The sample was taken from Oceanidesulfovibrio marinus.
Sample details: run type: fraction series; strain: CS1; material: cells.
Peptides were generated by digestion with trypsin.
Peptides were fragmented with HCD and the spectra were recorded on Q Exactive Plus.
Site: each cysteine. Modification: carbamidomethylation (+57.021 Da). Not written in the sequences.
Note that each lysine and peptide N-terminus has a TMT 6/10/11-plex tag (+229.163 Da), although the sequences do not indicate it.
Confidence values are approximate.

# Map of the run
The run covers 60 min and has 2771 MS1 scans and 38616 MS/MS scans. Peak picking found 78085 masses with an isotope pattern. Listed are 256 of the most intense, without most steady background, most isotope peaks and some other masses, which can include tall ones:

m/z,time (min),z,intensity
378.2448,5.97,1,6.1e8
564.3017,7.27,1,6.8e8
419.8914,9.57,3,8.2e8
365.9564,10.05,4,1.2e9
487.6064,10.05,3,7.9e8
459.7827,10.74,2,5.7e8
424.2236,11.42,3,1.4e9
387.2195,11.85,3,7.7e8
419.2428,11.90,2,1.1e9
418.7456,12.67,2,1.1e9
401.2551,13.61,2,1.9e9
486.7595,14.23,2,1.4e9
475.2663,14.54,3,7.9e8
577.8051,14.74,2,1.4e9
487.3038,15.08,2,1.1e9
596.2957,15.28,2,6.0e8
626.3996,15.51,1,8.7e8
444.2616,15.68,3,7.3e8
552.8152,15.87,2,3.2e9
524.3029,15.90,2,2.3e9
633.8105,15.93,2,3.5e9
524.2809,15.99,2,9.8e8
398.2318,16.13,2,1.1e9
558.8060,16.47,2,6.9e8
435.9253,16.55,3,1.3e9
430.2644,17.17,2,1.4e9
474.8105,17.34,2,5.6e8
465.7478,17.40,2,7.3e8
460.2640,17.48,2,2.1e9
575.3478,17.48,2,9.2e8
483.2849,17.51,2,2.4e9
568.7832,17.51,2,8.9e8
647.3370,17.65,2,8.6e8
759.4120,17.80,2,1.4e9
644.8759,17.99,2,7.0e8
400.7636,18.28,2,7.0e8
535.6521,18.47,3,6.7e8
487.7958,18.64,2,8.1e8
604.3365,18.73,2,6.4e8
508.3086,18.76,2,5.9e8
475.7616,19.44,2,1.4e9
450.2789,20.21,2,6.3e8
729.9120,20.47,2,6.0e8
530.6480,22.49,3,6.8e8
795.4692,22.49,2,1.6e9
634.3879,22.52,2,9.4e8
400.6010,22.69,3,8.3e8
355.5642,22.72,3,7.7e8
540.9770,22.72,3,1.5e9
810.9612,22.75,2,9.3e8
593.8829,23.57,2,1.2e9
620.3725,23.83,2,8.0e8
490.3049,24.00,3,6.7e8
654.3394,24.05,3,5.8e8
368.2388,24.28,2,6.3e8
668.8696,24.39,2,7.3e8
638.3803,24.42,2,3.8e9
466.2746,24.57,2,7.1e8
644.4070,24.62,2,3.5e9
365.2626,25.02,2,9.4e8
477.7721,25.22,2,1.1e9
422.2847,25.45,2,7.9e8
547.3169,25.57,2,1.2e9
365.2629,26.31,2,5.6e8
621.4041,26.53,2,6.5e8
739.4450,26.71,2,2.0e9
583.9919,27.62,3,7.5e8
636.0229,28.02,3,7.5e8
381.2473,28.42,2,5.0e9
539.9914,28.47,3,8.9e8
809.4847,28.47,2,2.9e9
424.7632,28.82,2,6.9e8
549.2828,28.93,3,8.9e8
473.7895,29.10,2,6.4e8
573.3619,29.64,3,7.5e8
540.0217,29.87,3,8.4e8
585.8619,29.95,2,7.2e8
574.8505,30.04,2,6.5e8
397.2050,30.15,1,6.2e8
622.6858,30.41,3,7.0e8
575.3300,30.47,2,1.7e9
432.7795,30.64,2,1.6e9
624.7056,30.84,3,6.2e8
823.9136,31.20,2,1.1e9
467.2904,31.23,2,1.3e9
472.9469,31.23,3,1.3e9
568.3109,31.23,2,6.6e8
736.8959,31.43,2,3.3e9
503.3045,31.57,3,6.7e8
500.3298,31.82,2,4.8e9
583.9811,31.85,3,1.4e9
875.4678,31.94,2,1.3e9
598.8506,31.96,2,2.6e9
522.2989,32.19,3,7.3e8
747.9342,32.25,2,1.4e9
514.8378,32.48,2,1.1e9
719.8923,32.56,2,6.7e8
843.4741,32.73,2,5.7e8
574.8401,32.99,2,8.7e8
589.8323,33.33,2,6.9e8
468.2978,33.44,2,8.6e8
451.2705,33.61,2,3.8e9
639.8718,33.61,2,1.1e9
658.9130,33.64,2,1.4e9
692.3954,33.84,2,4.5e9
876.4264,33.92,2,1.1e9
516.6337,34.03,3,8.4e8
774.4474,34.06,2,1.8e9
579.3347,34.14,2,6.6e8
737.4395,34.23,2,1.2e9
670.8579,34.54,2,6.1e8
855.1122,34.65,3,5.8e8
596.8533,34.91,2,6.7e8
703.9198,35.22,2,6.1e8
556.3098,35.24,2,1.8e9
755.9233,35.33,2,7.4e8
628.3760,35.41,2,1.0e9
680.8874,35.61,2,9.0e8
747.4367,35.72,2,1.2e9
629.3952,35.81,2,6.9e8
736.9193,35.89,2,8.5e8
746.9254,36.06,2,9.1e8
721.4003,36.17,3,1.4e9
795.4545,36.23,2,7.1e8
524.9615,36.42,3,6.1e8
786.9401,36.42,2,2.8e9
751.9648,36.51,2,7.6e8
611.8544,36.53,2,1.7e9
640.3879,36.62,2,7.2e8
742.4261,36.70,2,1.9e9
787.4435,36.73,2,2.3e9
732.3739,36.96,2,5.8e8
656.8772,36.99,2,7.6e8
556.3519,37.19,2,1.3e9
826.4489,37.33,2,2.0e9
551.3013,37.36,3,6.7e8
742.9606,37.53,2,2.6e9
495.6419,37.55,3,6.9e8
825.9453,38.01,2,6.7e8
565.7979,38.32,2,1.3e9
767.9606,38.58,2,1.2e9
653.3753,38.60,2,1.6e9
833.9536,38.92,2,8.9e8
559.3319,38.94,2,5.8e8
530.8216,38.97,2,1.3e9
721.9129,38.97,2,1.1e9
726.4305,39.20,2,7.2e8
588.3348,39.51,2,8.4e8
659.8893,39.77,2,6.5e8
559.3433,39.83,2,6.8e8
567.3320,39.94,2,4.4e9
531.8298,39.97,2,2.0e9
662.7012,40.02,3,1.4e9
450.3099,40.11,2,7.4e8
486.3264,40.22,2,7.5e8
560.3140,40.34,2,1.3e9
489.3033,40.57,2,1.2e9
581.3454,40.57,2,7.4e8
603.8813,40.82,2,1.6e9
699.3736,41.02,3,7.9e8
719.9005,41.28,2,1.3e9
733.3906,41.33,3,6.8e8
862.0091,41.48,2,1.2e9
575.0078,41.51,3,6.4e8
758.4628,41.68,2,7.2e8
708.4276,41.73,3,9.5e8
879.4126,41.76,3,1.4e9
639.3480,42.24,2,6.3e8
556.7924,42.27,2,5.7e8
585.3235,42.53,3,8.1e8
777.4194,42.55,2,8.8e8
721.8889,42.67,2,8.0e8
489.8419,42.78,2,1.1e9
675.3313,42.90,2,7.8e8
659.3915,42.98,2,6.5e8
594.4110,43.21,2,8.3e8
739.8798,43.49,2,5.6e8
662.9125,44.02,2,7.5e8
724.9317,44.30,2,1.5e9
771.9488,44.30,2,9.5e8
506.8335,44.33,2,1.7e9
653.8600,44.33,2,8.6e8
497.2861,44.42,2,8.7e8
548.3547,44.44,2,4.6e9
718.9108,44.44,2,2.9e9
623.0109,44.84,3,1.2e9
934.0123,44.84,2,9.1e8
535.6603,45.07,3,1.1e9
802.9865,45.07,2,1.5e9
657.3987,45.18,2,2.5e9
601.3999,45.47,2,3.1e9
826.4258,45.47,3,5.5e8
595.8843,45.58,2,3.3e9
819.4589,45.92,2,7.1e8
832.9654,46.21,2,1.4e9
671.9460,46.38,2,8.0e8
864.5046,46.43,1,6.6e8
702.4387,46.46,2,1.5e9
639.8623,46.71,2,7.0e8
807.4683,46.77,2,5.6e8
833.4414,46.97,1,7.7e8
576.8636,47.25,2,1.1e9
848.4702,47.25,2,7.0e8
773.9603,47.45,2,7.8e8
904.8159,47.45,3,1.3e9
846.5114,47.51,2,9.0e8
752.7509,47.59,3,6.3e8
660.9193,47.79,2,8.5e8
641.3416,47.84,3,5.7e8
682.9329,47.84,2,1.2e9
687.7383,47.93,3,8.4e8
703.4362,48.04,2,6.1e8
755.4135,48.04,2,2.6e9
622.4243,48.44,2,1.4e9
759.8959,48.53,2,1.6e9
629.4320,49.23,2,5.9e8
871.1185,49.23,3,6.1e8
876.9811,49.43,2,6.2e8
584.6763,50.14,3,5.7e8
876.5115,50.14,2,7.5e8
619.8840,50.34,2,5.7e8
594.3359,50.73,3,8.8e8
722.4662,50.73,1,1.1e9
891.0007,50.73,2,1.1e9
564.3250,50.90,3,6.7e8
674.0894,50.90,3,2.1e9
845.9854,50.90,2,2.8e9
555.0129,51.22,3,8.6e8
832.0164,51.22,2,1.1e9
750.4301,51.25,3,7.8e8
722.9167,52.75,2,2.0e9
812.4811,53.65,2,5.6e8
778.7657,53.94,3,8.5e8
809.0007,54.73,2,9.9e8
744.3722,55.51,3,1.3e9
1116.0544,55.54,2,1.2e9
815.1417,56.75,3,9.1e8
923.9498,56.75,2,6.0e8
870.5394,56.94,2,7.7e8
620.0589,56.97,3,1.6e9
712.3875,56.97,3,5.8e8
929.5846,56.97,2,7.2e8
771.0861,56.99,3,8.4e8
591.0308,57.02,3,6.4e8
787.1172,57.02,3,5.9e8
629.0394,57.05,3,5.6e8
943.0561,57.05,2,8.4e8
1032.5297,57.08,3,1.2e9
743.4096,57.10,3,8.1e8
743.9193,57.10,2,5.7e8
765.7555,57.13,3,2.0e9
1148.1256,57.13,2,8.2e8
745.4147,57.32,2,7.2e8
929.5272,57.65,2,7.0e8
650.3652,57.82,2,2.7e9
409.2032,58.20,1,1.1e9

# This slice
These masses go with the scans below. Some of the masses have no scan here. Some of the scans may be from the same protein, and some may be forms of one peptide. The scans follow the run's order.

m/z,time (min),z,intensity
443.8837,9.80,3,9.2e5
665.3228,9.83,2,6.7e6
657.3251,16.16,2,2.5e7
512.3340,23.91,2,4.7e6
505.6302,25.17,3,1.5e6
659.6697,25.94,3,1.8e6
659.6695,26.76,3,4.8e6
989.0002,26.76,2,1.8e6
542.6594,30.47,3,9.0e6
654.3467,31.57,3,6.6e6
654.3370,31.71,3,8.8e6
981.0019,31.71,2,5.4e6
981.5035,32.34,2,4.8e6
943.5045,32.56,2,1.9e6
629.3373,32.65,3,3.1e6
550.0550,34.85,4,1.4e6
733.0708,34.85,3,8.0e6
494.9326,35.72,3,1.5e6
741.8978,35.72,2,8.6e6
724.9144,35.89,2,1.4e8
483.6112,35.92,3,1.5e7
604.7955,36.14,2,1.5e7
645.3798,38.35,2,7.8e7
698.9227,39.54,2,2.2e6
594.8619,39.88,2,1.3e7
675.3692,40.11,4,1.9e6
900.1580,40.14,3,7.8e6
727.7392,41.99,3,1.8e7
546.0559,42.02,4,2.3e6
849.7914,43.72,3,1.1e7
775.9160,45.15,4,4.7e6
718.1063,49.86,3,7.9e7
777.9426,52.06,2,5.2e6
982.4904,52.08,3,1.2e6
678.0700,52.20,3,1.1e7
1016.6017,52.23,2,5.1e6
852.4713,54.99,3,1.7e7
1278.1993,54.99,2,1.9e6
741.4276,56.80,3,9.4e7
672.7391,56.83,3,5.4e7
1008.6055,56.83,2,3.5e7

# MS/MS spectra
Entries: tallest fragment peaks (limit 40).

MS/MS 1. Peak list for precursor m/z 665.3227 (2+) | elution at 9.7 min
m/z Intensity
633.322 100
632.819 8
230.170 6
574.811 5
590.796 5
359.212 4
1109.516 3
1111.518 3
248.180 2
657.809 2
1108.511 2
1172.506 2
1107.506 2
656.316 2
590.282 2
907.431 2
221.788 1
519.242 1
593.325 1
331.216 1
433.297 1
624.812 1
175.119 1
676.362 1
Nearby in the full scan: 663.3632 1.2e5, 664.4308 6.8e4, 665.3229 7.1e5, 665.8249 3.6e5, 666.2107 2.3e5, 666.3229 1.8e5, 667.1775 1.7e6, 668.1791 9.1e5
Ranking:
#1 ECAM[Oxidation]CGK | strong
Marked peaks: 433.297 [y2] | 593.325 [y3] | 359.212 [b1] | 519.242 [b2] | 590.282 [b3] | 676.362 [y4-CH4SO] | 907.431 [y6-CH4SO] | 331.216 [a1] | 633.322 [precursor-CH4SO(2+)] | 656.316 [precursor-H2O(2+)] | 230.170 [intact tag]

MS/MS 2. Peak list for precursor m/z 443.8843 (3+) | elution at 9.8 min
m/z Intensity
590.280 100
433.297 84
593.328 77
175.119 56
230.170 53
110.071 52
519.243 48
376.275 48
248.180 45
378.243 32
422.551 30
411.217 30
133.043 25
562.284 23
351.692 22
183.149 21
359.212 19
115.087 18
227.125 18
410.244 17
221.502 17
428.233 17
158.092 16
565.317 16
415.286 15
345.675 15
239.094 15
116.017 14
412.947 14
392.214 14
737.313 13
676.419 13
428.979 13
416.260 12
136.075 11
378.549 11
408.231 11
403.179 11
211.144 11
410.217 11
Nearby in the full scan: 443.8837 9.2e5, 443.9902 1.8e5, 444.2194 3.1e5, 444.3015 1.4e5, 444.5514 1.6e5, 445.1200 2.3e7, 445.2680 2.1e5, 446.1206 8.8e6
The same neutral mass as scan 1, at another charge and at about the same time. Shared peaks include that scan's b1, b2, b3, y2 and y3.
Ranking:
#1 ECAM[Oxidation]CGK | very strong
Marked peaks: 376.275 [y1] | 433.297 [y2] | 593.328 [y3] | 359.212 [b1] | 519.243 [b2] | 590.280 [b3] | 737.313 [b4] | 415.286 [y2-H2O] | 562.284 [a3] | 422.551 [precursor-CH4SO(3+)] | 133.043 [Imm-C(cam)] | 230.170 [intact tag]

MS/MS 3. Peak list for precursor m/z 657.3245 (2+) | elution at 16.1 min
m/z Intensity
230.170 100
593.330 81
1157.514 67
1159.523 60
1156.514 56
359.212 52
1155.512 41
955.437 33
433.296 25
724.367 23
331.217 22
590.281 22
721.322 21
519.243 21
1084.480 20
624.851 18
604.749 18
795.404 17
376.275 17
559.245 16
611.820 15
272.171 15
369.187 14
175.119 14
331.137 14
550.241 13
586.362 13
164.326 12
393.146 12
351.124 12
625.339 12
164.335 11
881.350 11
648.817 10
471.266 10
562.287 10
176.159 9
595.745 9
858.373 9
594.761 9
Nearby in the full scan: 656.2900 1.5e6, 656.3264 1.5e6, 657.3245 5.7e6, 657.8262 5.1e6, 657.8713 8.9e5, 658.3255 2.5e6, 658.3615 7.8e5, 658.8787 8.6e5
Against scan 1, this peptide measures about 16.00 Da lighter. The peaks in common include that scan's b1, b2, b3, y2 and y3.
Ranking:
#1 ECAMCGK | very strong
Marked peaks: 376.275 [y1] | 433.296 [y2] | 593.330 [y3] | 724.367 [y4] | 795.404 [y5] | 955.437 [y6] | 359.212 [b1] | 519.243 [b2] | 590.281 [b3] | 721.322 [b4] | 881.350 [b5] | 331.217 [a1] | 562.287 [a3] | 230.170 [intact tag]

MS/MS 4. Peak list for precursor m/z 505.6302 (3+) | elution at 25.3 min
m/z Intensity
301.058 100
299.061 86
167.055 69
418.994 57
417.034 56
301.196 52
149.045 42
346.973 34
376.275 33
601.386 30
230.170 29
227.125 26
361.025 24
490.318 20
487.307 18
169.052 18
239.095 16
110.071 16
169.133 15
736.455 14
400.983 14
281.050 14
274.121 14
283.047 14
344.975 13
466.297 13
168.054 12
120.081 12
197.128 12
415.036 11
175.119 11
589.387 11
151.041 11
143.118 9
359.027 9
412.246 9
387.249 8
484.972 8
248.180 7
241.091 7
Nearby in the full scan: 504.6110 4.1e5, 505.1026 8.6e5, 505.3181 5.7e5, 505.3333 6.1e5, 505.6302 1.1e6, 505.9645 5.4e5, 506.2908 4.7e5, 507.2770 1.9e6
Ranking:
#1 VHILGEM[Oxidation]NK | strong
Marked peaks: 376.275 [y1] | 490.318 [y2] | 466.297 [b2] | 110.071 [Imm-H] | 230.170 [intact tag]

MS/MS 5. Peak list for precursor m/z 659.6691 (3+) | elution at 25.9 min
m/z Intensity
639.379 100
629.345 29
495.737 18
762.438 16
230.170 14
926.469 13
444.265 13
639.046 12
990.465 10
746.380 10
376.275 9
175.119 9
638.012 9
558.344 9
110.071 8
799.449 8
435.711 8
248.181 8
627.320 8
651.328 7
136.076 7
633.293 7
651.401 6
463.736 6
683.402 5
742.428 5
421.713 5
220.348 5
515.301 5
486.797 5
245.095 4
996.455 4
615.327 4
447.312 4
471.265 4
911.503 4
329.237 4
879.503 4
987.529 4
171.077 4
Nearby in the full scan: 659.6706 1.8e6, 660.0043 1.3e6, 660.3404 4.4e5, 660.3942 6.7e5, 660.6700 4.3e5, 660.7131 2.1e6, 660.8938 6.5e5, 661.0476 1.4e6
Ranking:
#1 VN[Deamidated]ANIGTSPM[Oxidation]LNNTER | very strong
Marked peaks: 175.119 [y1] | 633.293 [y5] | 746.380 [y6] | 990.465 [y8] | 495.737 [y8(2+)] | 329.237 [b1] | 444.265 [b2] | 515.301 [b3] | 629.345 [b4] | 742.428 [b5] | 799.449 [b6] | 987.529 [b8] | 926.469 [y8-CH4SO] | 463.736 [y8-CH4SO(2+)] | 230.170 [intact tag]

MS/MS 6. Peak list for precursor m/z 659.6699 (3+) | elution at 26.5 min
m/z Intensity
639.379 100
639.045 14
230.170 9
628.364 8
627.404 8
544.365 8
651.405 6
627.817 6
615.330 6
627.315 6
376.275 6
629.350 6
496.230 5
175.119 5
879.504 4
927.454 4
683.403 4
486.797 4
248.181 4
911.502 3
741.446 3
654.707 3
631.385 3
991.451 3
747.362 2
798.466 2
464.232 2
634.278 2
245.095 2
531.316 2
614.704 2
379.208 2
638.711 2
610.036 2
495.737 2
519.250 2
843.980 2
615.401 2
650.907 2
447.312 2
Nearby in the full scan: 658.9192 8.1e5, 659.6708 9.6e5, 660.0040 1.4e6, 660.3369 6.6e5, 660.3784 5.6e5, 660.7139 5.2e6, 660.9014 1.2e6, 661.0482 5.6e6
Ranking:
#1 VNANIGTSPM[Oxidation]LN[Deamidated]NTER | strong
#2 VNANIGTSPM[Oxidation]LNN[Deamidated]TER | very weak
The fragments leave the site open.
Marked peaks under the best match: 175.119 [y1] | 519.250 [y4] | 634.278 [y5] | 747.362 [y6] | 991.451 [y8] | 496.230 [y8(2+)] | 628.364 [b4] | 741.446 [b5] | 798.466 [b6] | 927.454 [y8-CH4SO] | 464.232 [y8-CH4SO(2+)] | 230.170 [intact tag]

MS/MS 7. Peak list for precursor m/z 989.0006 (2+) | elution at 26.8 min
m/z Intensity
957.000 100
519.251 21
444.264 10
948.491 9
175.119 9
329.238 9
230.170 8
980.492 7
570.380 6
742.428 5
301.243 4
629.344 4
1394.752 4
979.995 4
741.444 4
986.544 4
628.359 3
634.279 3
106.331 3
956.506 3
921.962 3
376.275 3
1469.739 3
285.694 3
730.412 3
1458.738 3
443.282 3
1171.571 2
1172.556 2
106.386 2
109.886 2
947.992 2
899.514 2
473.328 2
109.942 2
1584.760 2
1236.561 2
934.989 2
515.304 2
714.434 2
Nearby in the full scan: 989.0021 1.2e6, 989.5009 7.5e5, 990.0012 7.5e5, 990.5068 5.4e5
The same neutral mass as scan 6, at another charge and at about the same time. Recurring here: scan 6's b4, b5, y1, y4 and y5.
Ranking:
#1 VNANIGTSPM[Oxidation]LN[Deamidated]NTER | very strong
Marked peaks: 175.119 [y1] | 519.251 [y4] | 634.279 [y5] | 1236.561 [y11] | 329.238 [b1] | 443.282 [b2] | 628.359 [b4] | 741.444 [b5] | 899.514 [b7] | 986.544 [b8] | 1458.738 [b12] | 1172.556 [y11-CH4SO] | 1584.760 [y15-CH4SO] | 1394.752 [b12-CH4SO] | 301.243 [a1] | 957.000 [precursor-CH4SO(2+)] | 979.995 [precursor-H2O(2+)] | 980.492 [precursor-NH3(2+)] | 230.170 [intact tag]

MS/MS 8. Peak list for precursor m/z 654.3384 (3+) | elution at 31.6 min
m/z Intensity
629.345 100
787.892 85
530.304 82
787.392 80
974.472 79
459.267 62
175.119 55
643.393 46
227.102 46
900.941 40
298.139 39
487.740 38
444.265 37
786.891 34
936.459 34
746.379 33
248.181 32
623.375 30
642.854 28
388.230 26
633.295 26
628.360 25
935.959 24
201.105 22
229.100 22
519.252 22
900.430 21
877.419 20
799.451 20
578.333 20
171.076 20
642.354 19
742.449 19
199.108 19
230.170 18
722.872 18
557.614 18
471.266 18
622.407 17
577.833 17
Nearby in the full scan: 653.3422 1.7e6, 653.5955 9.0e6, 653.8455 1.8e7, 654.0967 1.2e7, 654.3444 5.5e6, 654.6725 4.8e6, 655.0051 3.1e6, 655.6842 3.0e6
Against scan 5, the neutral mass is about 15.99 Da lighter. Shared peaks include scan 5's b2, b4, b6, y1, y5 and y6. Moved by the same mass, divided by the ion's charge: scan 5's y8 to 974.472, y8(2+) to 487.740.
Ranking:
#1 VN[Deamidated]ANIGTSPMLNNTER | strong
Marked peaks: 175.119 [y1] | 519.252 [y4] | 633.295 [y5] | 746.379 [y6] | 877.419 [y7] | 974.472 [y8] | 487.740 [y8(2+)] | 444.265 [b2] | 629.345 [b4] | 799.451 [b6] | 230.170 [intact tag]

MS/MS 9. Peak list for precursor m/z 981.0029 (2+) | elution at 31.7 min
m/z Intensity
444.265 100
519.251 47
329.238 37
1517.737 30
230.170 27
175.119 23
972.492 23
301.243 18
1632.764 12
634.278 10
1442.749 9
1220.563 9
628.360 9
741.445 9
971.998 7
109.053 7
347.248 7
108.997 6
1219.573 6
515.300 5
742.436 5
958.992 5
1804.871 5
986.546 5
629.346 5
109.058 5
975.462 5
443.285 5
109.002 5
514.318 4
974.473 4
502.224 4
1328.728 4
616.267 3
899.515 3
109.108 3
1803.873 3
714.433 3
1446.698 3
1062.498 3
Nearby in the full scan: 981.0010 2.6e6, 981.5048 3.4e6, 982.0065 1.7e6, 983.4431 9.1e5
Against scan 7, this peptide measures about 16.00 Da lighter. The peaks in common include scan 7's b2, b4, b5, b7, b8, y1, y4 and y5. Shifted by that mass: scan 7's b12 to 1442.749, y11 to 1220.563.
Ranking:
#1 VNANIGTSPMLN[Deamidated]NTER | very strong
Marked peaks: 175.119 [y1] | 519.251 [y4] | 634.278 [y5] | 975.462 [y8] | 1220.563 [y11] | 1632.764 [y15] | 329.238 [b1] | 443.285 [b2] | 514.318 [b3] | 628.360 [b4] | 741.445 [b5] | 899.515 [b7] | 986.546 [b8] | 1442.749 [b12] | 502.224 [y4-NH3] | 616.267 [y5-H2O] | 301.243 [a1] | 971.998 [precursor-H2O(2+)] | 972.492 [precursor-NH3(2+)] | 230.170 [intact tag]

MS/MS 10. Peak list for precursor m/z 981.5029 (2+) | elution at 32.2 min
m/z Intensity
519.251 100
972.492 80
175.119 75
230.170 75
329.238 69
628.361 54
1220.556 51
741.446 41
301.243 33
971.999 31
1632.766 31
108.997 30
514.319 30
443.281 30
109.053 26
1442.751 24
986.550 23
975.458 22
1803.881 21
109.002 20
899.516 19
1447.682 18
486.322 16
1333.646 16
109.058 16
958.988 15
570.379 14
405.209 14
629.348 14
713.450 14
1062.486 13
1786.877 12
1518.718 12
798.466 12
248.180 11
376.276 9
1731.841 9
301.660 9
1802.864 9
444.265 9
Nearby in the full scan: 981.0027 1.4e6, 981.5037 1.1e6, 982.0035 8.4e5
Ranking:
#1 VNANIGTSPMLN[Deamidated]NTER via the M+1 peak | strong
Marked peaks: 175.119 [y1] | 405.209 [y3] | 519.251 [y4] | 975.458 [y8] | 1062.486 [y9] | 1220.556 [y11] | 1333.646 [y12] | 1447.682 [y13] | 1518.718 [y14] | 1632.766 [y15] | 329.238 [b1] | 443.281 [b2] | 514.319 [b3] | 628.361 [b4] | 741.446 [b5] | 798.466 [b6] | 899.516 [b7] | 986.550 [b8] | 1442.751 [b12] | 1786.877 [b15] | 301.243 [a1] | 486.322 [a3] | 713.450 [a5] | 971.999 [precursor-H2O(2+)] | 972.492 [precursor-NH3(2+)] | 230.170 [intact tag]

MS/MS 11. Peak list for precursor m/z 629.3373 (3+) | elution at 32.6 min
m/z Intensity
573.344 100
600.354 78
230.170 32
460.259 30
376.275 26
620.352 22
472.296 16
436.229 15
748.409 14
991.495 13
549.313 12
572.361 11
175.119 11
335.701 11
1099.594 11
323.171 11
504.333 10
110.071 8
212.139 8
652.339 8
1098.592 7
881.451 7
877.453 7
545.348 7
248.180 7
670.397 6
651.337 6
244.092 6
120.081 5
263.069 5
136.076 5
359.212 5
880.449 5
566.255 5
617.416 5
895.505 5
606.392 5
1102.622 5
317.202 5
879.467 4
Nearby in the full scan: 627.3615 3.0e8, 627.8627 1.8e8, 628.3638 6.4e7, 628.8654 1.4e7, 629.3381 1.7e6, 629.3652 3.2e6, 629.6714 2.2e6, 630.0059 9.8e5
Ranking:
#1 TELPPQNEQAIFNR | very strong
Marked peaks: 175.119 [y1] | 436.229 [y3] | 549.313 [y4] | 620.352 [y5] | 748.409 [y6] | 877.453 [y7] | 991.495 [y8] | 460.259 [b2] | 573.344 [b3] | 670.397 [b4] | 895.505 [b6] | 545.348 [a3] | 244.092 [int(NE)] | 323.171 [int(PPQ)] | 566.255 [int(PPQNE)] | 120.081 [Imm-F] | 230.170 [intact tag]

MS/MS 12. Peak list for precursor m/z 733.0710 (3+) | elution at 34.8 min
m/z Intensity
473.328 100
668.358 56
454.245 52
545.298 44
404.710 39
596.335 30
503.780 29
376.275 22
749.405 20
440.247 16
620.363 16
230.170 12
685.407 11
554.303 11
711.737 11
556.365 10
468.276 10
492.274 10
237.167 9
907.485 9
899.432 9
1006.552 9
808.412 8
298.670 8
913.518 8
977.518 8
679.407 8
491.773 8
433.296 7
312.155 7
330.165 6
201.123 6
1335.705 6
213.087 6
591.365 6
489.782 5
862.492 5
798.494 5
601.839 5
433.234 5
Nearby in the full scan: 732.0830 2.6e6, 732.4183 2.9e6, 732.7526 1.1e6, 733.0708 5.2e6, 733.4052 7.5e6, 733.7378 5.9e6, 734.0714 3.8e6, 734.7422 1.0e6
Ranking:
#1 THQPDVVTLDIEM[Oxidation]PK | very strong
Marked peaks: 376.275 [y1] | 473.328 [y2] | 237.167 [y2(2+)] | 620.363 [y3] | 749.405 [y4] | 862.492 [y5] | 977.518 [y6] | 468.276 [b2] | 596.335 [b3] | 298.670 [b3(2+)] | 808.412 [b5] | 404.710 [b5(2+)] | 907.485 [b6] | 454.245 [b6(2+)] | 1006.552 [b7] | 503.780 [b7(2+)] | 554.303 [b8(2+)] | 1335.705 [b10] | 668.358 [b10(2+)] | 556.365 [y3-CH4SO] | 685.407 [y4-CH4SO] | 798.494 [y5-CH4SO] | 913.518 [y6-CH4SO] | 545.298 [b8-H2O(2+)] | 601.839 [b9-H2O(2+)] | 711.737 [precursor-CH4SO(3+)] | 201.123 [int(VT)] | 213.087 [int(PD)] | 312.155 [int(PDV)] | 330.165 [int(TLD)] | 230.170 [intact tag]

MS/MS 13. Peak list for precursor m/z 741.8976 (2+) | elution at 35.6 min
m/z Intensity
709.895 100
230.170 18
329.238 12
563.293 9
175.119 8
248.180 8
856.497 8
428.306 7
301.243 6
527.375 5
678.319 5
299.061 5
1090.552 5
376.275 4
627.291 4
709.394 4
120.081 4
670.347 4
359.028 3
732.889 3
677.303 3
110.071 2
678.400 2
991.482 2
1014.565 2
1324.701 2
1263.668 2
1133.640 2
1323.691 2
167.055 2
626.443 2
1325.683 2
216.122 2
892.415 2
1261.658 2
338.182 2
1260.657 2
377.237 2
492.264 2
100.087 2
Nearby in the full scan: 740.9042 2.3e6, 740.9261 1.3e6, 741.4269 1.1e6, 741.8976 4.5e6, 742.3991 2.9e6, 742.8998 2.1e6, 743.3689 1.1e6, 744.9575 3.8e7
Ranking:
#1 VVVVDDSAFM[Oxidation]R | very strong
Marked peaks: 175.119 [y1] | 627.291 [y5] | 329.238 [b1] | 428.306 [b2] | 527.375 [b3] | 626.443 [b4] | 856.497 [b6] | 1014.565 [b8] | 563.293 [y5-CH4SO] | 678.319 [y6-CH4SO] | 892.415 [y8-CH4SO] | 991.482 [y9-CH4SO] | 1090.552 [y10-CH4SO] | 301.243 [a1] | 709.895 [precursor-CH4SO(2+)] | 732.889 [precursor-H2O(2+)] | 120.081 [Imm-F] | 230.170 [intact tag]

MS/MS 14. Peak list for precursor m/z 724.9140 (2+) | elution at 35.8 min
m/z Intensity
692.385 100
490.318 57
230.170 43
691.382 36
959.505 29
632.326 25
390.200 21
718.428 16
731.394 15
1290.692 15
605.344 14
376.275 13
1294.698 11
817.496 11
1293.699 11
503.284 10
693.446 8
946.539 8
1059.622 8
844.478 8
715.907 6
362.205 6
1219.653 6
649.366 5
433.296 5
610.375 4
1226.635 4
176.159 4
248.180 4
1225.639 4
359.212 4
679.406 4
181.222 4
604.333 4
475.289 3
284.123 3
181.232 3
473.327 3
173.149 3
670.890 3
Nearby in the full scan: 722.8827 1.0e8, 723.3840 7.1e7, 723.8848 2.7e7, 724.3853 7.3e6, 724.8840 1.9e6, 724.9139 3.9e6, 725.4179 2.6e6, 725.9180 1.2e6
Ranking:
#1 CLEVLDGGK | very strong
Marked peaks: 376.275 [y1] | 433.296 [y2] | 490.318 [y3] | 605.344 [y4] | 718.428 [y5] | 817.496 [y6] | 946.539 [y7] | 1059.622 [y8] | 390.200 [b1] | 503.284 [b2] | 632.326 [b3] | 731.394 [b4] | 844.478 [b5] | 959.505 [b6] | 362.205 [a1] | 475.289 [a2] | 604.333 [a3] | 715.907 [precursor-H2O(2+)] | 230.170 [intact tag]

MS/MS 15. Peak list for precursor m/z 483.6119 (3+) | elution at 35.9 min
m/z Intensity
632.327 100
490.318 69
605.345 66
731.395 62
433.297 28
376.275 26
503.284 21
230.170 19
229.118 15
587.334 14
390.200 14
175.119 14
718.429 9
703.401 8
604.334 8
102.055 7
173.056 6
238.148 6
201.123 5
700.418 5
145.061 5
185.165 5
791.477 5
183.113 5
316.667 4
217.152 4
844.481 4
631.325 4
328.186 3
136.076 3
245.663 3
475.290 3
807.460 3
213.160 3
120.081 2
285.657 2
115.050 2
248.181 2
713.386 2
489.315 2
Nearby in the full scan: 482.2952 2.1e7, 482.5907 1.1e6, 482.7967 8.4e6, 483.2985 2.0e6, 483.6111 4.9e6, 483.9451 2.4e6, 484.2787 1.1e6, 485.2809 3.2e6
The same neutral mass as scan 14, at another charge and at about the same time. The peaks in common include scan 14's b3, b4, b5, y1, y2, y3, y4 and y5.
Ranking:
#1 CLEVLDGGK | very strong
Marked peaks: 376.275 [y1] | 433.297 [y2] | 217.152 [y2(2+)] | 490.318 [y3] | 245.663 [y3(2+)] | 605.345 [y4] | 718.429 [y5] | 390.200 [b1] | 503.284 [b2] | 632.327 [b3] | 731.395 [b4] | 844.481 [b5] | 587.334 [y4-H2O] | 700.418 [y5-H2O] | 713.386 [b4-H2O] | 475.290 [a2] | 604.334 [a3] | 703.401 [a4] | 115.050 [int(GG)] | 145.061 [int(DG-CO)] | 173.056 [int(DG)] | 185.165 [int(VL-CO)] | 201.123 [int(EV-CO)] | 213.160 [int(VL)] | 229.118 [int(EV)] | 328.186 [int(VLD)] | 102.055 [Imm-E] | 230.170 [intact tag]

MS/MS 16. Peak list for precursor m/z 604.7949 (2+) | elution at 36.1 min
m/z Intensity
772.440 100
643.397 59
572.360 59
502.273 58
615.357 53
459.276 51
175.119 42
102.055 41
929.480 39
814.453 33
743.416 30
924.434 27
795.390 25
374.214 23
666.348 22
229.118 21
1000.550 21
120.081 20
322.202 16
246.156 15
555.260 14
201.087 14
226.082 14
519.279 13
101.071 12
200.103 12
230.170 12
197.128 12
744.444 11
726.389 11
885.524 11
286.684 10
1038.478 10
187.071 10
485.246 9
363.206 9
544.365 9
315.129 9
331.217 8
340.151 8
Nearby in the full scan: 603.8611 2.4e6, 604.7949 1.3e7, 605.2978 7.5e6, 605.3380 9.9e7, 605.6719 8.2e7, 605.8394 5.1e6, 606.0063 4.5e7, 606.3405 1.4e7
Ranking: none found
Some peaks fit a peptide that may have been co-isolated: TQLAEIDAQIQQAR/3 at m/z 605.34, with 175.119 [y1] | 246.156 [y2] | 374.214 [y3] | 459.276 [b2] | 502.273 [y4] | 572.360 [b3] | 615.357 [y5] | 643.397 [b4] | 743.416 [y6] | 772.440 [b5] | 814.453 [y7] | 885.524 [b6] | 929.480 [y8] | 1000.550 [b7]

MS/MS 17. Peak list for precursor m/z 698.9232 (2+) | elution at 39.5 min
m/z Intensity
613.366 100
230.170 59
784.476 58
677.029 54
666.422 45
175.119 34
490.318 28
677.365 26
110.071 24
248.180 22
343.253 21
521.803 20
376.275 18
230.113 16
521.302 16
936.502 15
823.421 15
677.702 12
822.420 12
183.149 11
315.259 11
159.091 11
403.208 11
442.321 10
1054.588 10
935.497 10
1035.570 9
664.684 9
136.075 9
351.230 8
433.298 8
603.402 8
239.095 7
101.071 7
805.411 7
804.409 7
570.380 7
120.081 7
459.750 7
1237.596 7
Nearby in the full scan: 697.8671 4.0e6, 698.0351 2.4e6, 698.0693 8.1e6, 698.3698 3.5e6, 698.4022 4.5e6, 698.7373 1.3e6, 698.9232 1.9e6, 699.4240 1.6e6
Ranking:
#1 IVQVDPEVIR | very strong
Marked peaks: 175.119 [y1] | 613.366 [y5] | 1054.588 [y9] | 343.253 [b1] | 442.321 [b2] | 570.380 [b3] | 784.476 [b5] | 315.259 [a1] | 101.071 [Imm-Q] | 230.170 [intact tag]

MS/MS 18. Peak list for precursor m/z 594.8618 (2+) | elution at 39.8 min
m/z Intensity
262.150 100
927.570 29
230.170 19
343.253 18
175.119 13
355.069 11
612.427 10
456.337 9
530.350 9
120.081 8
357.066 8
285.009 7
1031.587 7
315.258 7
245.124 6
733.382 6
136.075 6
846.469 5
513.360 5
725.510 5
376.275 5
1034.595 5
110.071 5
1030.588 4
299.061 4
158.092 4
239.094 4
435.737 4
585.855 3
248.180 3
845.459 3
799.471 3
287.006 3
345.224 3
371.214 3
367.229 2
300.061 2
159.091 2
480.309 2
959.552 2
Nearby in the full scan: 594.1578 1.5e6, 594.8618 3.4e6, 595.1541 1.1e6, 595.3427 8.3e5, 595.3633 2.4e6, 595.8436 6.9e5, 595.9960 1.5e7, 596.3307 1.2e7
Ranking:
#1 LIGVLSDSR | very strong
Marked peaks: 175.119 [y1] | 262.150 [y2] | 733.382 [y7] | 846.469 [y8] | 343.253 [b1] | 456.337 [b2] | 513.360 [b3] | 612.427 [b4] | 725.510 [b5] | 927.570 [b7] | 158.092 [y1-NH3] | 245.124 [y2-NH3] | 315.258 [a1] | 585.855 [precursor-H2O(2+)] | 230.170 [intact tag]

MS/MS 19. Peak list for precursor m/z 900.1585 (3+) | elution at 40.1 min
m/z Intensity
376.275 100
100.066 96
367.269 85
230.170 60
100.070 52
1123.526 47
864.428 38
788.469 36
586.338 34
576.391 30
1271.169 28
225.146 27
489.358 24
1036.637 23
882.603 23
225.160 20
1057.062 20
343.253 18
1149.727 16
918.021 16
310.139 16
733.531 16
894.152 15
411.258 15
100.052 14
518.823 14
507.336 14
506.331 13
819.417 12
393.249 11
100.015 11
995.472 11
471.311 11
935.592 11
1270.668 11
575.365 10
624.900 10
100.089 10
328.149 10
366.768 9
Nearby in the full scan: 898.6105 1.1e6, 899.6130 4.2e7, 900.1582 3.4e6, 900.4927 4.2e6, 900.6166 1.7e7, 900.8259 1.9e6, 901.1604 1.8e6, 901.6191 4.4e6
Ranking:
#1 IQDYDMQPTEVLTSDKK | very strong
Marked peaks: 376.275 [y1] | 733.531 [y2] | 367.269 [y2(2+)] | 935.592 [y4] | 1036.637 [y5] | 518.823 [y5(2+)] | 1149.727 [y6] | 575.365 [y6(2+)] | 624.900 [y7(2+)] | 788.469 [y10(2+)] | 918.021 [y12(2+)] | 1057.062 [y14(2+)] | 343.253 [b1] | 471.311 [b2] | 586.338 [b3] | 864.428 [b5] | 995.472 [b6] | 1123.526 [b7] | 894.152 [precursor-H2O(3+)] | 310.139 [int(PTE-H2O)] | 328.149 [int(PTE)] | 230.170 [intact tag]

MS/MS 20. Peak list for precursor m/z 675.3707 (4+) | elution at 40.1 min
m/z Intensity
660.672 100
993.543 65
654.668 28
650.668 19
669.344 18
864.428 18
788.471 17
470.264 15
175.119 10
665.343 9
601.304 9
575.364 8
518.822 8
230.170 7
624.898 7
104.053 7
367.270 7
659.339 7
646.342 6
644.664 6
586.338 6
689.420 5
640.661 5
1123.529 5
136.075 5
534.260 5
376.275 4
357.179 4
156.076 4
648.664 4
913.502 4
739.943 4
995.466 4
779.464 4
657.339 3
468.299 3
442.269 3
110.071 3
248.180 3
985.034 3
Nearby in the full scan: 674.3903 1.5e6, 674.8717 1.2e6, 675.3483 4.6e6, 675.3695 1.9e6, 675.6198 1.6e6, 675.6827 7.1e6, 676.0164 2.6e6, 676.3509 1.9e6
The same neutral mass as scan 19, in a different charge state and at about the same time. Recurring here: that scan's b6, b7, y1, y2(2+), y5(2+), y6(2+), y7(2+) and y10(2+).
Ranking:
#1 IQDYDMQPTEVLTSDKK | very strong
Marked peaks: 376.275 [y1] | 367.270 [y2(2+)] | 468.299 [y4(2+)] | 518.822 [y5(2+)] | 575.364 [y6(2+)] | 624.898 [y7(2+)] | 689.420 [y8(2+)] | 739.943 [y9(2+)] | 788.471 [y10(2+)] | 586.338 [b3] | 864.428 [b5] | 995.466 [b6] | 1123.529 [b7] | 779.464 [y10-H2O(2+)] | 104.053 [Imm-M] | 136.075 [Imm-Y] | 230.170 [intact tag]

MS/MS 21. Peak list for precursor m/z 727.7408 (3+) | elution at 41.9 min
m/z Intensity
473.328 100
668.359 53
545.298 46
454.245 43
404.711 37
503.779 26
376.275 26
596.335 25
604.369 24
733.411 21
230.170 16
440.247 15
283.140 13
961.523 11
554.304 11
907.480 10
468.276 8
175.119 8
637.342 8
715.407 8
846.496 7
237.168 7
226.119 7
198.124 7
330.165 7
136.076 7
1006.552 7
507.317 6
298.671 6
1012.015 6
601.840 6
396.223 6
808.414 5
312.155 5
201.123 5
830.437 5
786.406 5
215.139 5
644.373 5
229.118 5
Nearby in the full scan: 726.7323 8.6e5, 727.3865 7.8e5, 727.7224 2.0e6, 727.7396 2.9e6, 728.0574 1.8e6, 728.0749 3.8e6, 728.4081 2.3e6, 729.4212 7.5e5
Against scan 12, this peptide measures about 15.99 Da lighter. Recurring here: scan 12's b6(2+), b7, b7(2+), b8(2+), b10(2+), y1, y2 and y2(2+). Moved by the same mass: scan 12's y3 to 604.369, y4 to 733.411, y5 to 846.496, y6 to 961.523.
Ranking:
#1 THQPDVVTLDIEMPK | very strong
Marked peaks: 376.275 [y1] | 473.328 [y2] | 237.168 [y2(2+)] | 604.369 [y3] | 733.411 [y4] | 846.496 [y5] | 961.523 [y6] | 468.276 [b2] | 596.335 [b3] | 298.671 [b3(2+)] | 808.414 [b5] | 404.711 [b5(2+)] | 907.480 [b6] | 454.245 [b6(2+)] | 1006.552 [b7] | 503.779 [b7(2+)] | 554.304 [b8(2+)] | 668.359 [b10(2+)] | 715.407 [y4-H2O] | 545.298 [b8-H2O(2+)] | 601.840 [b9-H2O(2+)] | 198.124 [int(QP-CO)] | 201.123 [int(VT)] | 215.139 [int(TL)] | 226.119 [int(QP)] | 229.118 [int(LD)] | 312.155 [int(PDV)] | 330.165 [int(TLD)] | 230.170 [intact tag]

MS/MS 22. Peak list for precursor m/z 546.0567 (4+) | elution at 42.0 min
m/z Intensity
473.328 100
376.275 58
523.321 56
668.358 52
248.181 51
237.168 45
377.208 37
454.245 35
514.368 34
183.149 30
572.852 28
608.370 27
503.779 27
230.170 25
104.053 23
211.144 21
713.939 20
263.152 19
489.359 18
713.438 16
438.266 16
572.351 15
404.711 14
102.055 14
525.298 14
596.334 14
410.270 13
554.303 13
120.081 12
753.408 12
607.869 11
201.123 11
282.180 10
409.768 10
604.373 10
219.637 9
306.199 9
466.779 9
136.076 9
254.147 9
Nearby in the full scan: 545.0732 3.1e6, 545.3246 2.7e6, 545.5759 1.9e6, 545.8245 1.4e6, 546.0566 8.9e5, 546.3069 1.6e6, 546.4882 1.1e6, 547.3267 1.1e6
Same neutral mass as scan 21, at another charge and at about the same time. Shared peaks include that scan's b6(2+), b7(2+), b8(2+), b10(2+), y1, y2, y2(2+) and y3.
Ranking:
#1 THQPDVVTLDIEMPK | very strong
Marked peaks: 376.275 [y1] | 473.328 [y2] | 237.168 [y2(2+)] | 604.373 [y3] | 596.334 [b3] | 404.711 [b5(2+)] | 454.245 [b6(2+)] | 503.779 [b7(2+)] | 554.303 [b8(2+)] | 668.358 [b10(2+)] | 201.123 [int(VT)] | 102.055 [Imm-E] | 104.053 [Imm-M] | 230.170 [intact tag]

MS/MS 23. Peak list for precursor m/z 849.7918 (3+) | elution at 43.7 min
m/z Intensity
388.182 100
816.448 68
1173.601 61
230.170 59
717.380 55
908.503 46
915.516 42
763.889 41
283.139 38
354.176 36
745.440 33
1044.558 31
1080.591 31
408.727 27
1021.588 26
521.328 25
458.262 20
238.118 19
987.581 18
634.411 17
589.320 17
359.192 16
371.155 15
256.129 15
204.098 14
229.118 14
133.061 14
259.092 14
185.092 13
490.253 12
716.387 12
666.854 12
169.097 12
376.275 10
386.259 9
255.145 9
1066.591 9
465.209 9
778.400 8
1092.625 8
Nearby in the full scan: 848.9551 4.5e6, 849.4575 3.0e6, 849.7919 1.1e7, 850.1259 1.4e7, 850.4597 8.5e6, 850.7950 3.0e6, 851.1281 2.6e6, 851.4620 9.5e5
Ranking:
#1 MEVQVVEEPANALYKPSAN | very strong
Marked peaks: 133.061 [y1] | 204.098 [y2] | 388.182 [y4] | 745.440 [y5] | 908.503 [y6] | 1021.588 [y7] | 1092.625 [y8] | 490.253 [b2] | 589.320 [b3] | 717.380 [b4] | 816.448 [b5] | 915.516 [b6] | 1044.558 [b7] | 1173.601 [b8] | 1080.591 [b15(2+)] | 371.155 [y4-NH3] | 169.097 [int(PA)] | 185.092 [int(PS)] | 229.118 [int(EV)] | 238.118 [int(PSA-H2O)] | 256.129 [int(PSA)] | 259.092 [int(EE)] | 283.139 [int(PAN)] | 354.176 [int(PANA)] | 521.328 [int(YK)] | 634.411 [int(LYK)] | 230.170 [intact tag]

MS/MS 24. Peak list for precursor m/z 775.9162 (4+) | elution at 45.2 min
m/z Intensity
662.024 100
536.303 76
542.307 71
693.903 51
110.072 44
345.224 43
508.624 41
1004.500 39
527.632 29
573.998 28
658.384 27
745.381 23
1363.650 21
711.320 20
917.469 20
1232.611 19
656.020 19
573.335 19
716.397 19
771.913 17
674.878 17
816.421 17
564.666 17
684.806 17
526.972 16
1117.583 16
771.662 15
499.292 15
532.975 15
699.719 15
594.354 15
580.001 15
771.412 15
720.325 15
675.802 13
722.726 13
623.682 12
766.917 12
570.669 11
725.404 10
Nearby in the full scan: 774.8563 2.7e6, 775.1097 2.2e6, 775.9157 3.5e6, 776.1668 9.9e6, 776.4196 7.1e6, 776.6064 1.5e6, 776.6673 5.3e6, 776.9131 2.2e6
Ranking:
#1 KLASAEEAGAHTIMDLSTAGDLDGIR | very strong
Marked peaks: 345.224 [y3] | 573.335 [y5] | 745.381 [y7] | 816.421 [y8] | 917.469 [y9] | 1004.500 [y10] | 1117.583 [y11] | 1232.611 [y12] | 1363.650 [y13] | 594.354 [b7(2+)] | 658.384 [b9(2+)] | 693.903 [b10(2+)] | 508.624 [b11(3+)] | 542.307 [b12(3+)] | 580.001 [b13(3+)] | 623.682 [b14(3+)] | 662.024 [b15(3+)] | 699.719 [b16(3+)] | 771.412 [precursor-H2O(4+)] | 771.662 [precursor-NH3(4+)] | 110.072 [Imm-H] | 771.913 [precursor-NH3(4+) isotope]

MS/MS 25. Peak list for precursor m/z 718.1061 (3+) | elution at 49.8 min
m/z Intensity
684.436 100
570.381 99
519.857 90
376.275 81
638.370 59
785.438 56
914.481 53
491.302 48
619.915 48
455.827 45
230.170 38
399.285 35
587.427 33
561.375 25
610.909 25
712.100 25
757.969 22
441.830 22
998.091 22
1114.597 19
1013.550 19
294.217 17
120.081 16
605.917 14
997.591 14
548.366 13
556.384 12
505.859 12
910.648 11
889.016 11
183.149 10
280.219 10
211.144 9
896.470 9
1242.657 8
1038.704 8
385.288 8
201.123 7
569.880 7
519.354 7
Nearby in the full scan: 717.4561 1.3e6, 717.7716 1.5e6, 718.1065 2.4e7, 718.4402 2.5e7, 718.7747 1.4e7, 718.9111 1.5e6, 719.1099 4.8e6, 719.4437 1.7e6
Ranking:
#1 KPLIQTVEFFDK | very strong
Marked peaks: 376.275 [y1] | 491.302 [y2] | 638.370 [y3] | 785.438 [y4] | 914.481 [y5] | 1013.550 [y6] | 1114.597 [y7] | 1242.657 [y8] | 587.427 [b1] | 294.217 [b1(2+)] | 399.285 [b3(2+)] | 910.648 [b4] | 455.827 [b4(2+)] | 1038.704 [b5] | 519.857 [b5(2+)] | 570.381 [b6(2+)] | 619.915 [b7(2+)] | 684.436 [b8(2+)] | 757.969 [b9(2+)] | 889.016 [b11(2+)] | 896.470 [y5-H2O] | 561.375 [b6-H2O(2+)] | 610.909 [b7-H2O(2+)] | 712.100 [precursor-H2O(3+)] | 183.149 [int(PL-CO)] | 201.123 [int(TV)] | 211.144 [int(PL)] | 120.081 [Imm-F] | 230.170 [intact tag]

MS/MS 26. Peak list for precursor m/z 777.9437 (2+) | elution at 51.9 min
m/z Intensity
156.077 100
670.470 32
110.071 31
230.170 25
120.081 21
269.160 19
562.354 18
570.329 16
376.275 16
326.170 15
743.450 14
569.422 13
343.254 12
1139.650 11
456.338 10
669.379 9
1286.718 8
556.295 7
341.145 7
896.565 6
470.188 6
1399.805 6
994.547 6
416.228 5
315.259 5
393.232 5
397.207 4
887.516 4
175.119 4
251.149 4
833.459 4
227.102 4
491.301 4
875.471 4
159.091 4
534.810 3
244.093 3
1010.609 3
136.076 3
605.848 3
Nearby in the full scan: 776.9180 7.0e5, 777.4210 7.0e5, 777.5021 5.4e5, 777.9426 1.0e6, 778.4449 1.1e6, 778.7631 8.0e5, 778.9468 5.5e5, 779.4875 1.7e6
Ranking:
#1 LLLTPENEFLH | very strong
Marked peaks: 156.077 [y1] | 269.160 [y2] | 416.228 [y3] | 343.254 [b1] | 456.338 [b2] | 569.422 [b3] | 670.470 [b4] | 896.565 [b6] | 1010.609 [b7] | 1139.650 [b8] | 1286.718 [b9] | 1399.805 [b10] | 251.149 [y2-H2O] | 315.259 [a1] | 227.102 [int(PE)] | 244.093 [int(EN)] | 341.145 [int(PEN)] | 470.188 [int(PENE)] | 110.071 [Imm-H] | 120.081 [Imm-F] | 230.170 [intact tag]

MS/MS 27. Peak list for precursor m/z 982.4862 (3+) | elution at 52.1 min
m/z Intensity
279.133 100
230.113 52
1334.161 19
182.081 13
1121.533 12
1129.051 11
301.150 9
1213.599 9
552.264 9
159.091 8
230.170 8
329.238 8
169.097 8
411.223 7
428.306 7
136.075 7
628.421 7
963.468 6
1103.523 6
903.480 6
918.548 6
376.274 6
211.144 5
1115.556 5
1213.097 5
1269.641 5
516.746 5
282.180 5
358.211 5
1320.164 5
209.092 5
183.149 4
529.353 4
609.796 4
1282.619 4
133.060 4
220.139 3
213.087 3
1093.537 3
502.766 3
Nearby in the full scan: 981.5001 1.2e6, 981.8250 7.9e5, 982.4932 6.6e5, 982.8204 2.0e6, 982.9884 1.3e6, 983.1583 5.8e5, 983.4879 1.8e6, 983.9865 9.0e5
Ranking:
#1 VVTVCDTYDALTSDRPYAPALEPY | very strong
Marked peaks: 182.081 [y1] | 279.133 [y2] | 329.238 [b1] | 428.306 [b2] | 529.353 [b3] | 628.421 [b4] | 903.480 [b6] | 1282.619 [b9] | 963.468 [b15(2+)] | 1093.537 [b17(2+)] | 1129.051 [b18(2+)] | 1213.097 [b20(2+)] | 1269.641 [b21(2+)] | 1334.161 [b22(2+)] | 169.097 [int(AP)] | 282.180 [int(PAL)] | 411.223 [int(PALE)] | 136.075 [Imm-Y] | 230.170 [intact tag] | 1213.599 [b20(2+) isotope]

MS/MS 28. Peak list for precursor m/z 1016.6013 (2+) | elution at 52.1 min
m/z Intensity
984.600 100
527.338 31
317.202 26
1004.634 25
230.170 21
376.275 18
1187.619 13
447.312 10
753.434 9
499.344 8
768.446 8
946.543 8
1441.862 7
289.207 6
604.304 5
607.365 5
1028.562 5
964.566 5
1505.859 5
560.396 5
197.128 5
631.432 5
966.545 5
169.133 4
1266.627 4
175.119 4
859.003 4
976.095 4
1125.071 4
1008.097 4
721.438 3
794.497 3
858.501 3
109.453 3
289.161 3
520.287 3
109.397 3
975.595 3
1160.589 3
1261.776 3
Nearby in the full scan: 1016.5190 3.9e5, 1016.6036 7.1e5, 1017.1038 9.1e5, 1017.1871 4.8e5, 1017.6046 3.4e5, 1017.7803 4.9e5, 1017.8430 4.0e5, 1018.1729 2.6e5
Ranking:
#1 SPLPM[Oxidation]GTVPLYALAK | very strong
Marked peaks: 376.275 [y1] | 447.312 [y2] | 560.396 [y3] | 631.432 [y4] | 794.497 [y5] | 1004.634 [y7] | 1261.776 [y10] | 1505.859 [y12] | 753.434 [y12(2+)] | 858.501 [y14(2+)] | 317.202 [b1] | 527.338 [b3] | 1028.562 [b8] | 1441.862 [y12-CH4SO] | 721.438 [y12-CH4SO(2+)] | 964.566 [b8-CH4SO] | 289.207 [a1] | 499.344 [a3] | 984.600 [precursor-CH4SO(2+)] | 169.133 [int(VP-CO)] | 197.128 [int(VP)] | 230.170 [intact tag] | 859.003 [y14(2+) isotope]

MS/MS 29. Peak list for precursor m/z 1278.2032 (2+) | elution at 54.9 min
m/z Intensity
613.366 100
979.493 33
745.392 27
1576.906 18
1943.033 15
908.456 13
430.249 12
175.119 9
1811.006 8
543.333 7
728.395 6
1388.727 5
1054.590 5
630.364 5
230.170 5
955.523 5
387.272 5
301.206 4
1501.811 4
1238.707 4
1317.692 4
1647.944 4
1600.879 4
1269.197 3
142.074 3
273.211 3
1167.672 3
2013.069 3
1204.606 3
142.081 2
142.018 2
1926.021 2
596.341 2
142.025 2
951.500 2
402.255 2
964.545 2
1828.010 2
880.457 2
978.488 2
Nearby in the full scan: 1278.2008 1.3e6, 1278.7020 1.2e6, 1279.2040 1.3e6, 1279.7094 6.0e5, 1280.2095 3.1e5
Against scan 17, the neutral mass is about 1158.56 Da heavier. The peaks in common include scan 17's y1, y5 and y9. Moved by the same mass: scan 17's b1 to 1501.811 (b12 here), b2 to 1600.879 (b13 here), b5 to 1943.033 (b16 here).
Ranking:
#1 AELSDYAPQLAIVQVDPEVIR | very strong
Marked peaks: 175.119 [y1] | 387.272 [y3] | 613.366 [y5] | 728.395 [y6] | 955.523 [y8] | 1054.590 [y9] | 1167.672 [y10] | 1238.707 [y11] | 1576.906 [y14] | 1647.944 [y15] | 1811.006 [y16] | 1926.021 [y17] | 2013.069 [y18] | 301.206 [b1] | 430.249 [b2] | 543.333 [b3] | 630.364 [b4] | 745.392 [b5] | 908.456 [b6] | 979.493 [b7] | 1204.606 [b9] | 1317.692 [b10] | 1388.727 [b11] | 1501.811 [b12] | 1600.879 [b13] | 1828.010 [b15] | 1943.033 [b16] | 596.341 [y5-NH3] | 273.211 [a1] | 402.255 [a2] | 880.457 [a6] | 951.500 [a7] | 1269.197 [precursor-H2O(2+)] | 230.170 [intact tag]

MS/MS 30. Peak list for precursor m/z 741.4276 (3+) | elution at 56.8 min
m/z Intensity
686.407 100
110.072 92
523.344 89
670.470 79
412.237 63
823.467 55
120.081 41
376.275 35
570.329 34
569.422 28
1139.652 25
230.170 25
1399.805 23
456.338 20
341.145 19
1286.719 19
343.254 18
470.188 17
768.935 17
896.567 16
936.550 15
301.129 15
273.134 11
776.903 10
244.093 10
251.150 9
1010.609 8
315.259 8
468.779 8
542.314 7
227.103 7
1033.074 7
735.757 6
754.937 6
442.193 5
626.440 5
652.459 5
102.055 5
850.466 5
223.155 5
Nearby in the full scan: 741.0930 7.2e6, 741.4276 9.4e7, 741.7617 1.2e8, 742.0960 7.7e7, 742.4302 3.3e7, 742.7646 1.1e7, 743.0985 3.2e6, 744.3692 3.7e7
Relative to scan 26, this peptide measures about 667.39 Da heavier. Recurring here: that scan's b2, b3, b4, b6, b7, b8, b9 and b10. Shifted by that mass: that scan's y1 to 823.467 (y4 here), y2 to 936.550 (y5 here).
Ranking:
#1 LLLTPENEFLHYFK | very strong
Marked peaks: 376.275 [y1] | 523.344 [y2] | 686.407 [y3] | 823.467 [y4] | 412.237 [y4(2+)] | 936.550 [y5] | 468.779 [y5(2+)] | 542.314 [y6(2+)] | 776.903 [y10(2+)] | 343.254 [b1] | 456.338 [b2] | 569.422 [b3] | 670.470 [b4] | 896.567 [b6] | 1010.609 [b7] | 1139.652 [b8] | 1286.719 [b9] | 1399.805 [b10] | 768.935 [b11(2+)] | 850.466 [b12(2+)] | 652.459 [b4-H2O] | 315.259 [a1] | 735.757 [precursor-NH3(3+)] | 223.155 [int(LH-CO)] | 227.103 [int(PE)] | 244.093 [int(EN)] | 251.150 [int(LH)] | 273.134 [int(HY-CO)] | 301.129 [int(HY)] | 341.145 [int(PEN)] | 442.193 [int(TPEN)] | 470.188 [int(PENE)] | 102.055 [Imm-E] | 110.072 [Imm-H] | 120.081 [Imm-F] | 230.170 [intact tag]

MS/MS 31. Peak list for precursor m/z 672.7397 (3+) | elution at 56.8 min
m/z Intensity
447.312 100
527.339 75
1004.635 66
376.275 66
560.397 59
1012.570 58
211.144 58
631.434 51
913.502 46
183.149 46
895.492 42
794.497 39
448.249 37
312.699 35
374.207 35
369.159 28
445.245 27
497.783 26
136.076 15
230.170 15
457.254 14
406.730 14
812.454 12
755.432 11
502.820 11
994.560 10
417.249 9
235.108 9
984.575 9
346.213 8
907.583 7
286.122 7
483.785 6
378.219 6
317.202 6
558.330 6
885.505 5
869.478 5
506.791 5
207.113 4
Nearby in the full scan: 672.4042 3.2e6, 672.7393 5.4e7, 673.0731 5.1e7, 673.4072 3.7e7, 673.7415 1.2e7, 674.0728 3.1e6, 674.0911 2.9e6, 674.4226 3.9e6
Relative to scan 28, the neutral mass is about 15.99 Da lighter. Shared peaks include that scan's b1, b3, y1, y2, y3, y4, y5 and y7. Moved by the same mass: that scan's b8 to 1012.570.
Ranking:
#1 SPLPMGTVPLYALAK | very strong
Marked peaks: 376.275 [y1] | 447.312 [y2] | 560.397 [y3] | 631.434 [y4] | 794.497 [y5] | 907.583 [y6] | 1004.635 [y7] | 502.820 [y7(2+)] | 317.202 [b1] | 527.339 [b3] | 755.432 [b5] | 812.454 [b6] | 913.502 [b7] | 1012.570 [b8] | 895.492 [b7-H2O] | 994.560 [b8-H2O] | 885.505 [a7] | 984.575 [a8] | 183.149 [int(PL-CO)] | 207.113 [int(YA-CO)] | 211.144 [int(PL)] | 235.108 [int(YA)] | 286.122 [int(PMG)] | 374.207 [int(PLY)] | 445.245 [int(PLYA)] | 558.330 [int(PLYAL)] | 136.076 [Imm-Y] | 230.170 [intact tag]

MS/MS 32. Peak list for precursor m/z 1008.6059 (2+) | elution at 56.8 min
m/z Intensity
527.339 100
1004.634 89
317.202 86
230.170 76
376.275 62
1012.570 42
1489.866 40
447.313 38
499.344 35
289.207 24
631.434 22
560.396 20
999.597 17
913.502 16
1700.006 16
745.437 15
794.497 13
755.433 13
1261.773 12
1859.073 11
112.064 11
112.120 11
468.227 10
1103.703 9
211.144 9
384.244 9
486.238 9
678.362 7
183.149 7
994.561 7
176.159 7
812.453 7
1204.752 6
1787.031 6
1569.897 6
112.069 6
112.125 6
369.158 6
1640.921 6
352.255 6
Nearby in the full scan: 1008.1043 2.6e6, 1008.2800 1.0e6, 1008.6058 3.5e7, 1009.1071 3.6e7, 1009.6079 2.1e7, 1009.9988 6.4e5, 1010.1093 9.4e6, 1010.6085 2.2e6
The same neutral mass as scan 31, in a different charge state and at about the same time. The peaks in common include scan 31's b7, b8, y1, y2, y3, y4, y5 and y7.
Ranking:
#1 SPLPMGTVPLYALAK | very strong
Marked peaks: 376.275 [y1] | 447.313 [y2] | 560.396 [y3] | 631.434 [y4] | 794.497 [y5] | 1004.634 [y7] | 1103.703 [y8] | 1204.752 [y9] | 1261.773 [y10] | 1489.866 [y12] | 745.437 [y12(2+)] | 1700.006 [y14] | 317.202 [b1] | 527.339 [b3] | 755.433 [b5] | 812.453 [b6] | 913.502 [b7] | 1012.570 [b8] | 1569.897 [b13] | 1640.921 [b14] | 994.561 [b8-H2O] | 289.207 [a1] | 499.344 [a3] | 999.597 [precursor-H2O(2+)] | 183.149 [int(PL-CO)] | 211.144 [int(PL)] | 486.238 [int(PMGTV)] | 230.170 [intact tag]

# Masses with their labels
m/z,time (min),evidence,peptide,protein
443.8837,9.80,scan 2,ECAM[Oxidation]CGK,thiC
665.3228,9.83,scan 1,ECAM[Oxidation]CGK,thiC
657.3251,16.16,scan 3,ECAMCGK,thiC
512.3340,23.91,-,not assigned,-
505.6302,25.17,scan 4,VHILGEM[Oxidation]NK,pnp
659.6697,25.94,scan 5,VN[Deamidated]ANIGTSPM[Oxidation]LNNTER,thiC
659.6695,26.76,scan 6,VNANIGTSPM[Oxidation]LN[Deamidated]NTER (site uncertain),thiC
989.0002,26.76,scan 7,VNANIGTSPM[Oxidation]LN[Deamidated]NTER,thiC
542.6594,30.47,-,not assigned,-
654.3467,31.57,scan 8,VN[Deamidated]ANIGTSPMLNNTER,thiC
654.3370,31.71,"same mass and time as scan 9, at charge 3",VNANIGTSPMLN[Deamidated]NTER,thiC
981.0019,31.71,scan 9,VNANIGTSPMLN[Deamidated]NTER,thiC
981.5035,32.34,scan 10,VNANIGTSPMLN[Deamidated]NTER via the M+1 peak,thiC
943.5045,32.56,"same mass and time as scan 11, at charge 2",TELPPQNEQAIFNR,hflC
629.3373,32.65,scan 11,TELPPQNEQAIFNR,hflC
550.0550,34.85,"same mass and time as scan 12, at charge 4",THQPDVVTLDIEM[Oxidation]PK,cheB
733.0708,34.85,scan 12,THQPDVVTLDIEM[Oxidation]PK,cheB
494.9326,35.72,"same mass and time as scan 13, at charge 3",VVVVDDSAFM[Oxidation]R,cheB
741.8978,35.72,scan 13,VVVVDDSAFM[Oxidation]R,cheB
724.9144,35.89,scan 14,CLEVLDGGK,pnp
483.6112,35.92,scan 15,CLEVLDGGK,pnp
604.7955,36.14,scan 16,not assigned,-
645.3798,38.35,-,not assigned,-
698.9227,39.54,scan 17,IVQVDPEVIR,pnp
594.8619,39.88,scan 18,LIGVLSDSR,HD domain-containing protein (A0A6P1ZFC5)
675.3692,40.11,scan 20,IQDYDMQPTEVLTSDKK,hflC
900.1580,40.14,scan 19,IQDYDMQPTEVLTSDKK,hflC
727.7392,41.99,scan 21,THQPDVVTLDIEMPK,cheB
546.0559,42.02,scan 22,THQPDVVTLDIEMPK,cheB
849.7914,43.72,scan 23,MEVQVVEEPANALYKPSAN,cheB
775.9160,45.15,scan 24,KLASAEEAGAHTIMDLSTAGDLDGIR,thiC
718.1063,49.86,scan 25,KPLIQTVEFFDK,hflC
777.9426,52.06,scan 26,LLLTPENEFLH,hflC
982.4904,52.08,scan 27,VVTVCDTYDALTSDRPYAPALEPY,HD domain-containing protein (A0A6P1ZFC5)
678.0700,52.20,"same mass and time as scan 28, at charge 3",SPLPM[Oxidation]GTVPLYALAK,thiC
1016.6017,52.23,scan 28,SPLPM[Oxidation]GTVPLYALAK,thiC
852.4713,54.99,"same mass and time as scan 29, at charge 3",AELSDYAPQLAIVQVDPEVIR,pnp
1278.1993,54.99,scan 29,AELSDYAPQLAIVQVDPEVIR,pnp
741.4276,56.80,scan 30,LLLTPENEFLHYFK,hflC
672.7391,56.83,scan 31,SPLPMGTVPLYALAK,thiC
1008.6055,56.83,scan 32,SPLPMGTVPLYALAK,thiC

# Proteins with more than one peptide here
- Scans 1, 2, 3, 5, 6, 7, 8, 9, 10, 24, 28, 31 and 32: 4 peptides of Phosphomethylpyrimidine synthase (thiC, A0ABX6NIP5). These scans cover residues 65-80, 84-109, 116-130 and 408-414 of its 425 residues.
- Scans 4, 14, 15, 17 and 29: 4 peptides of Polyribonucleotide nucleotidyltransferase (pnp, A0ABX6NLN8). These scans cover residues 537-545, 552-572 and 682-690 of its 757 residues.
- Scans 11, 19, 20, 25, 26 and 30: 5 peptides of Protein HflC (hflC, A0A6P1ZMA4). These scans cover residues 52-63, 65-81, 168-181 and 268-281 of its 281 residues.
- Scans 12, 13, 21, 22 and 23: 3 peptides of Protein-glutamate methylesterase/protein-glutamine glutaminase (cheB, A0A6P1ZIT9). These scans cover residues 10-20, 51-65 and 258-276 of its 359 residues.
- Scans 18 and 27: 2 peptides of HD domain-containing protein (DQK91_13795, A0A6P1ZFC5). These scans cover residues 275-298 and 320-328 of its 330 residues.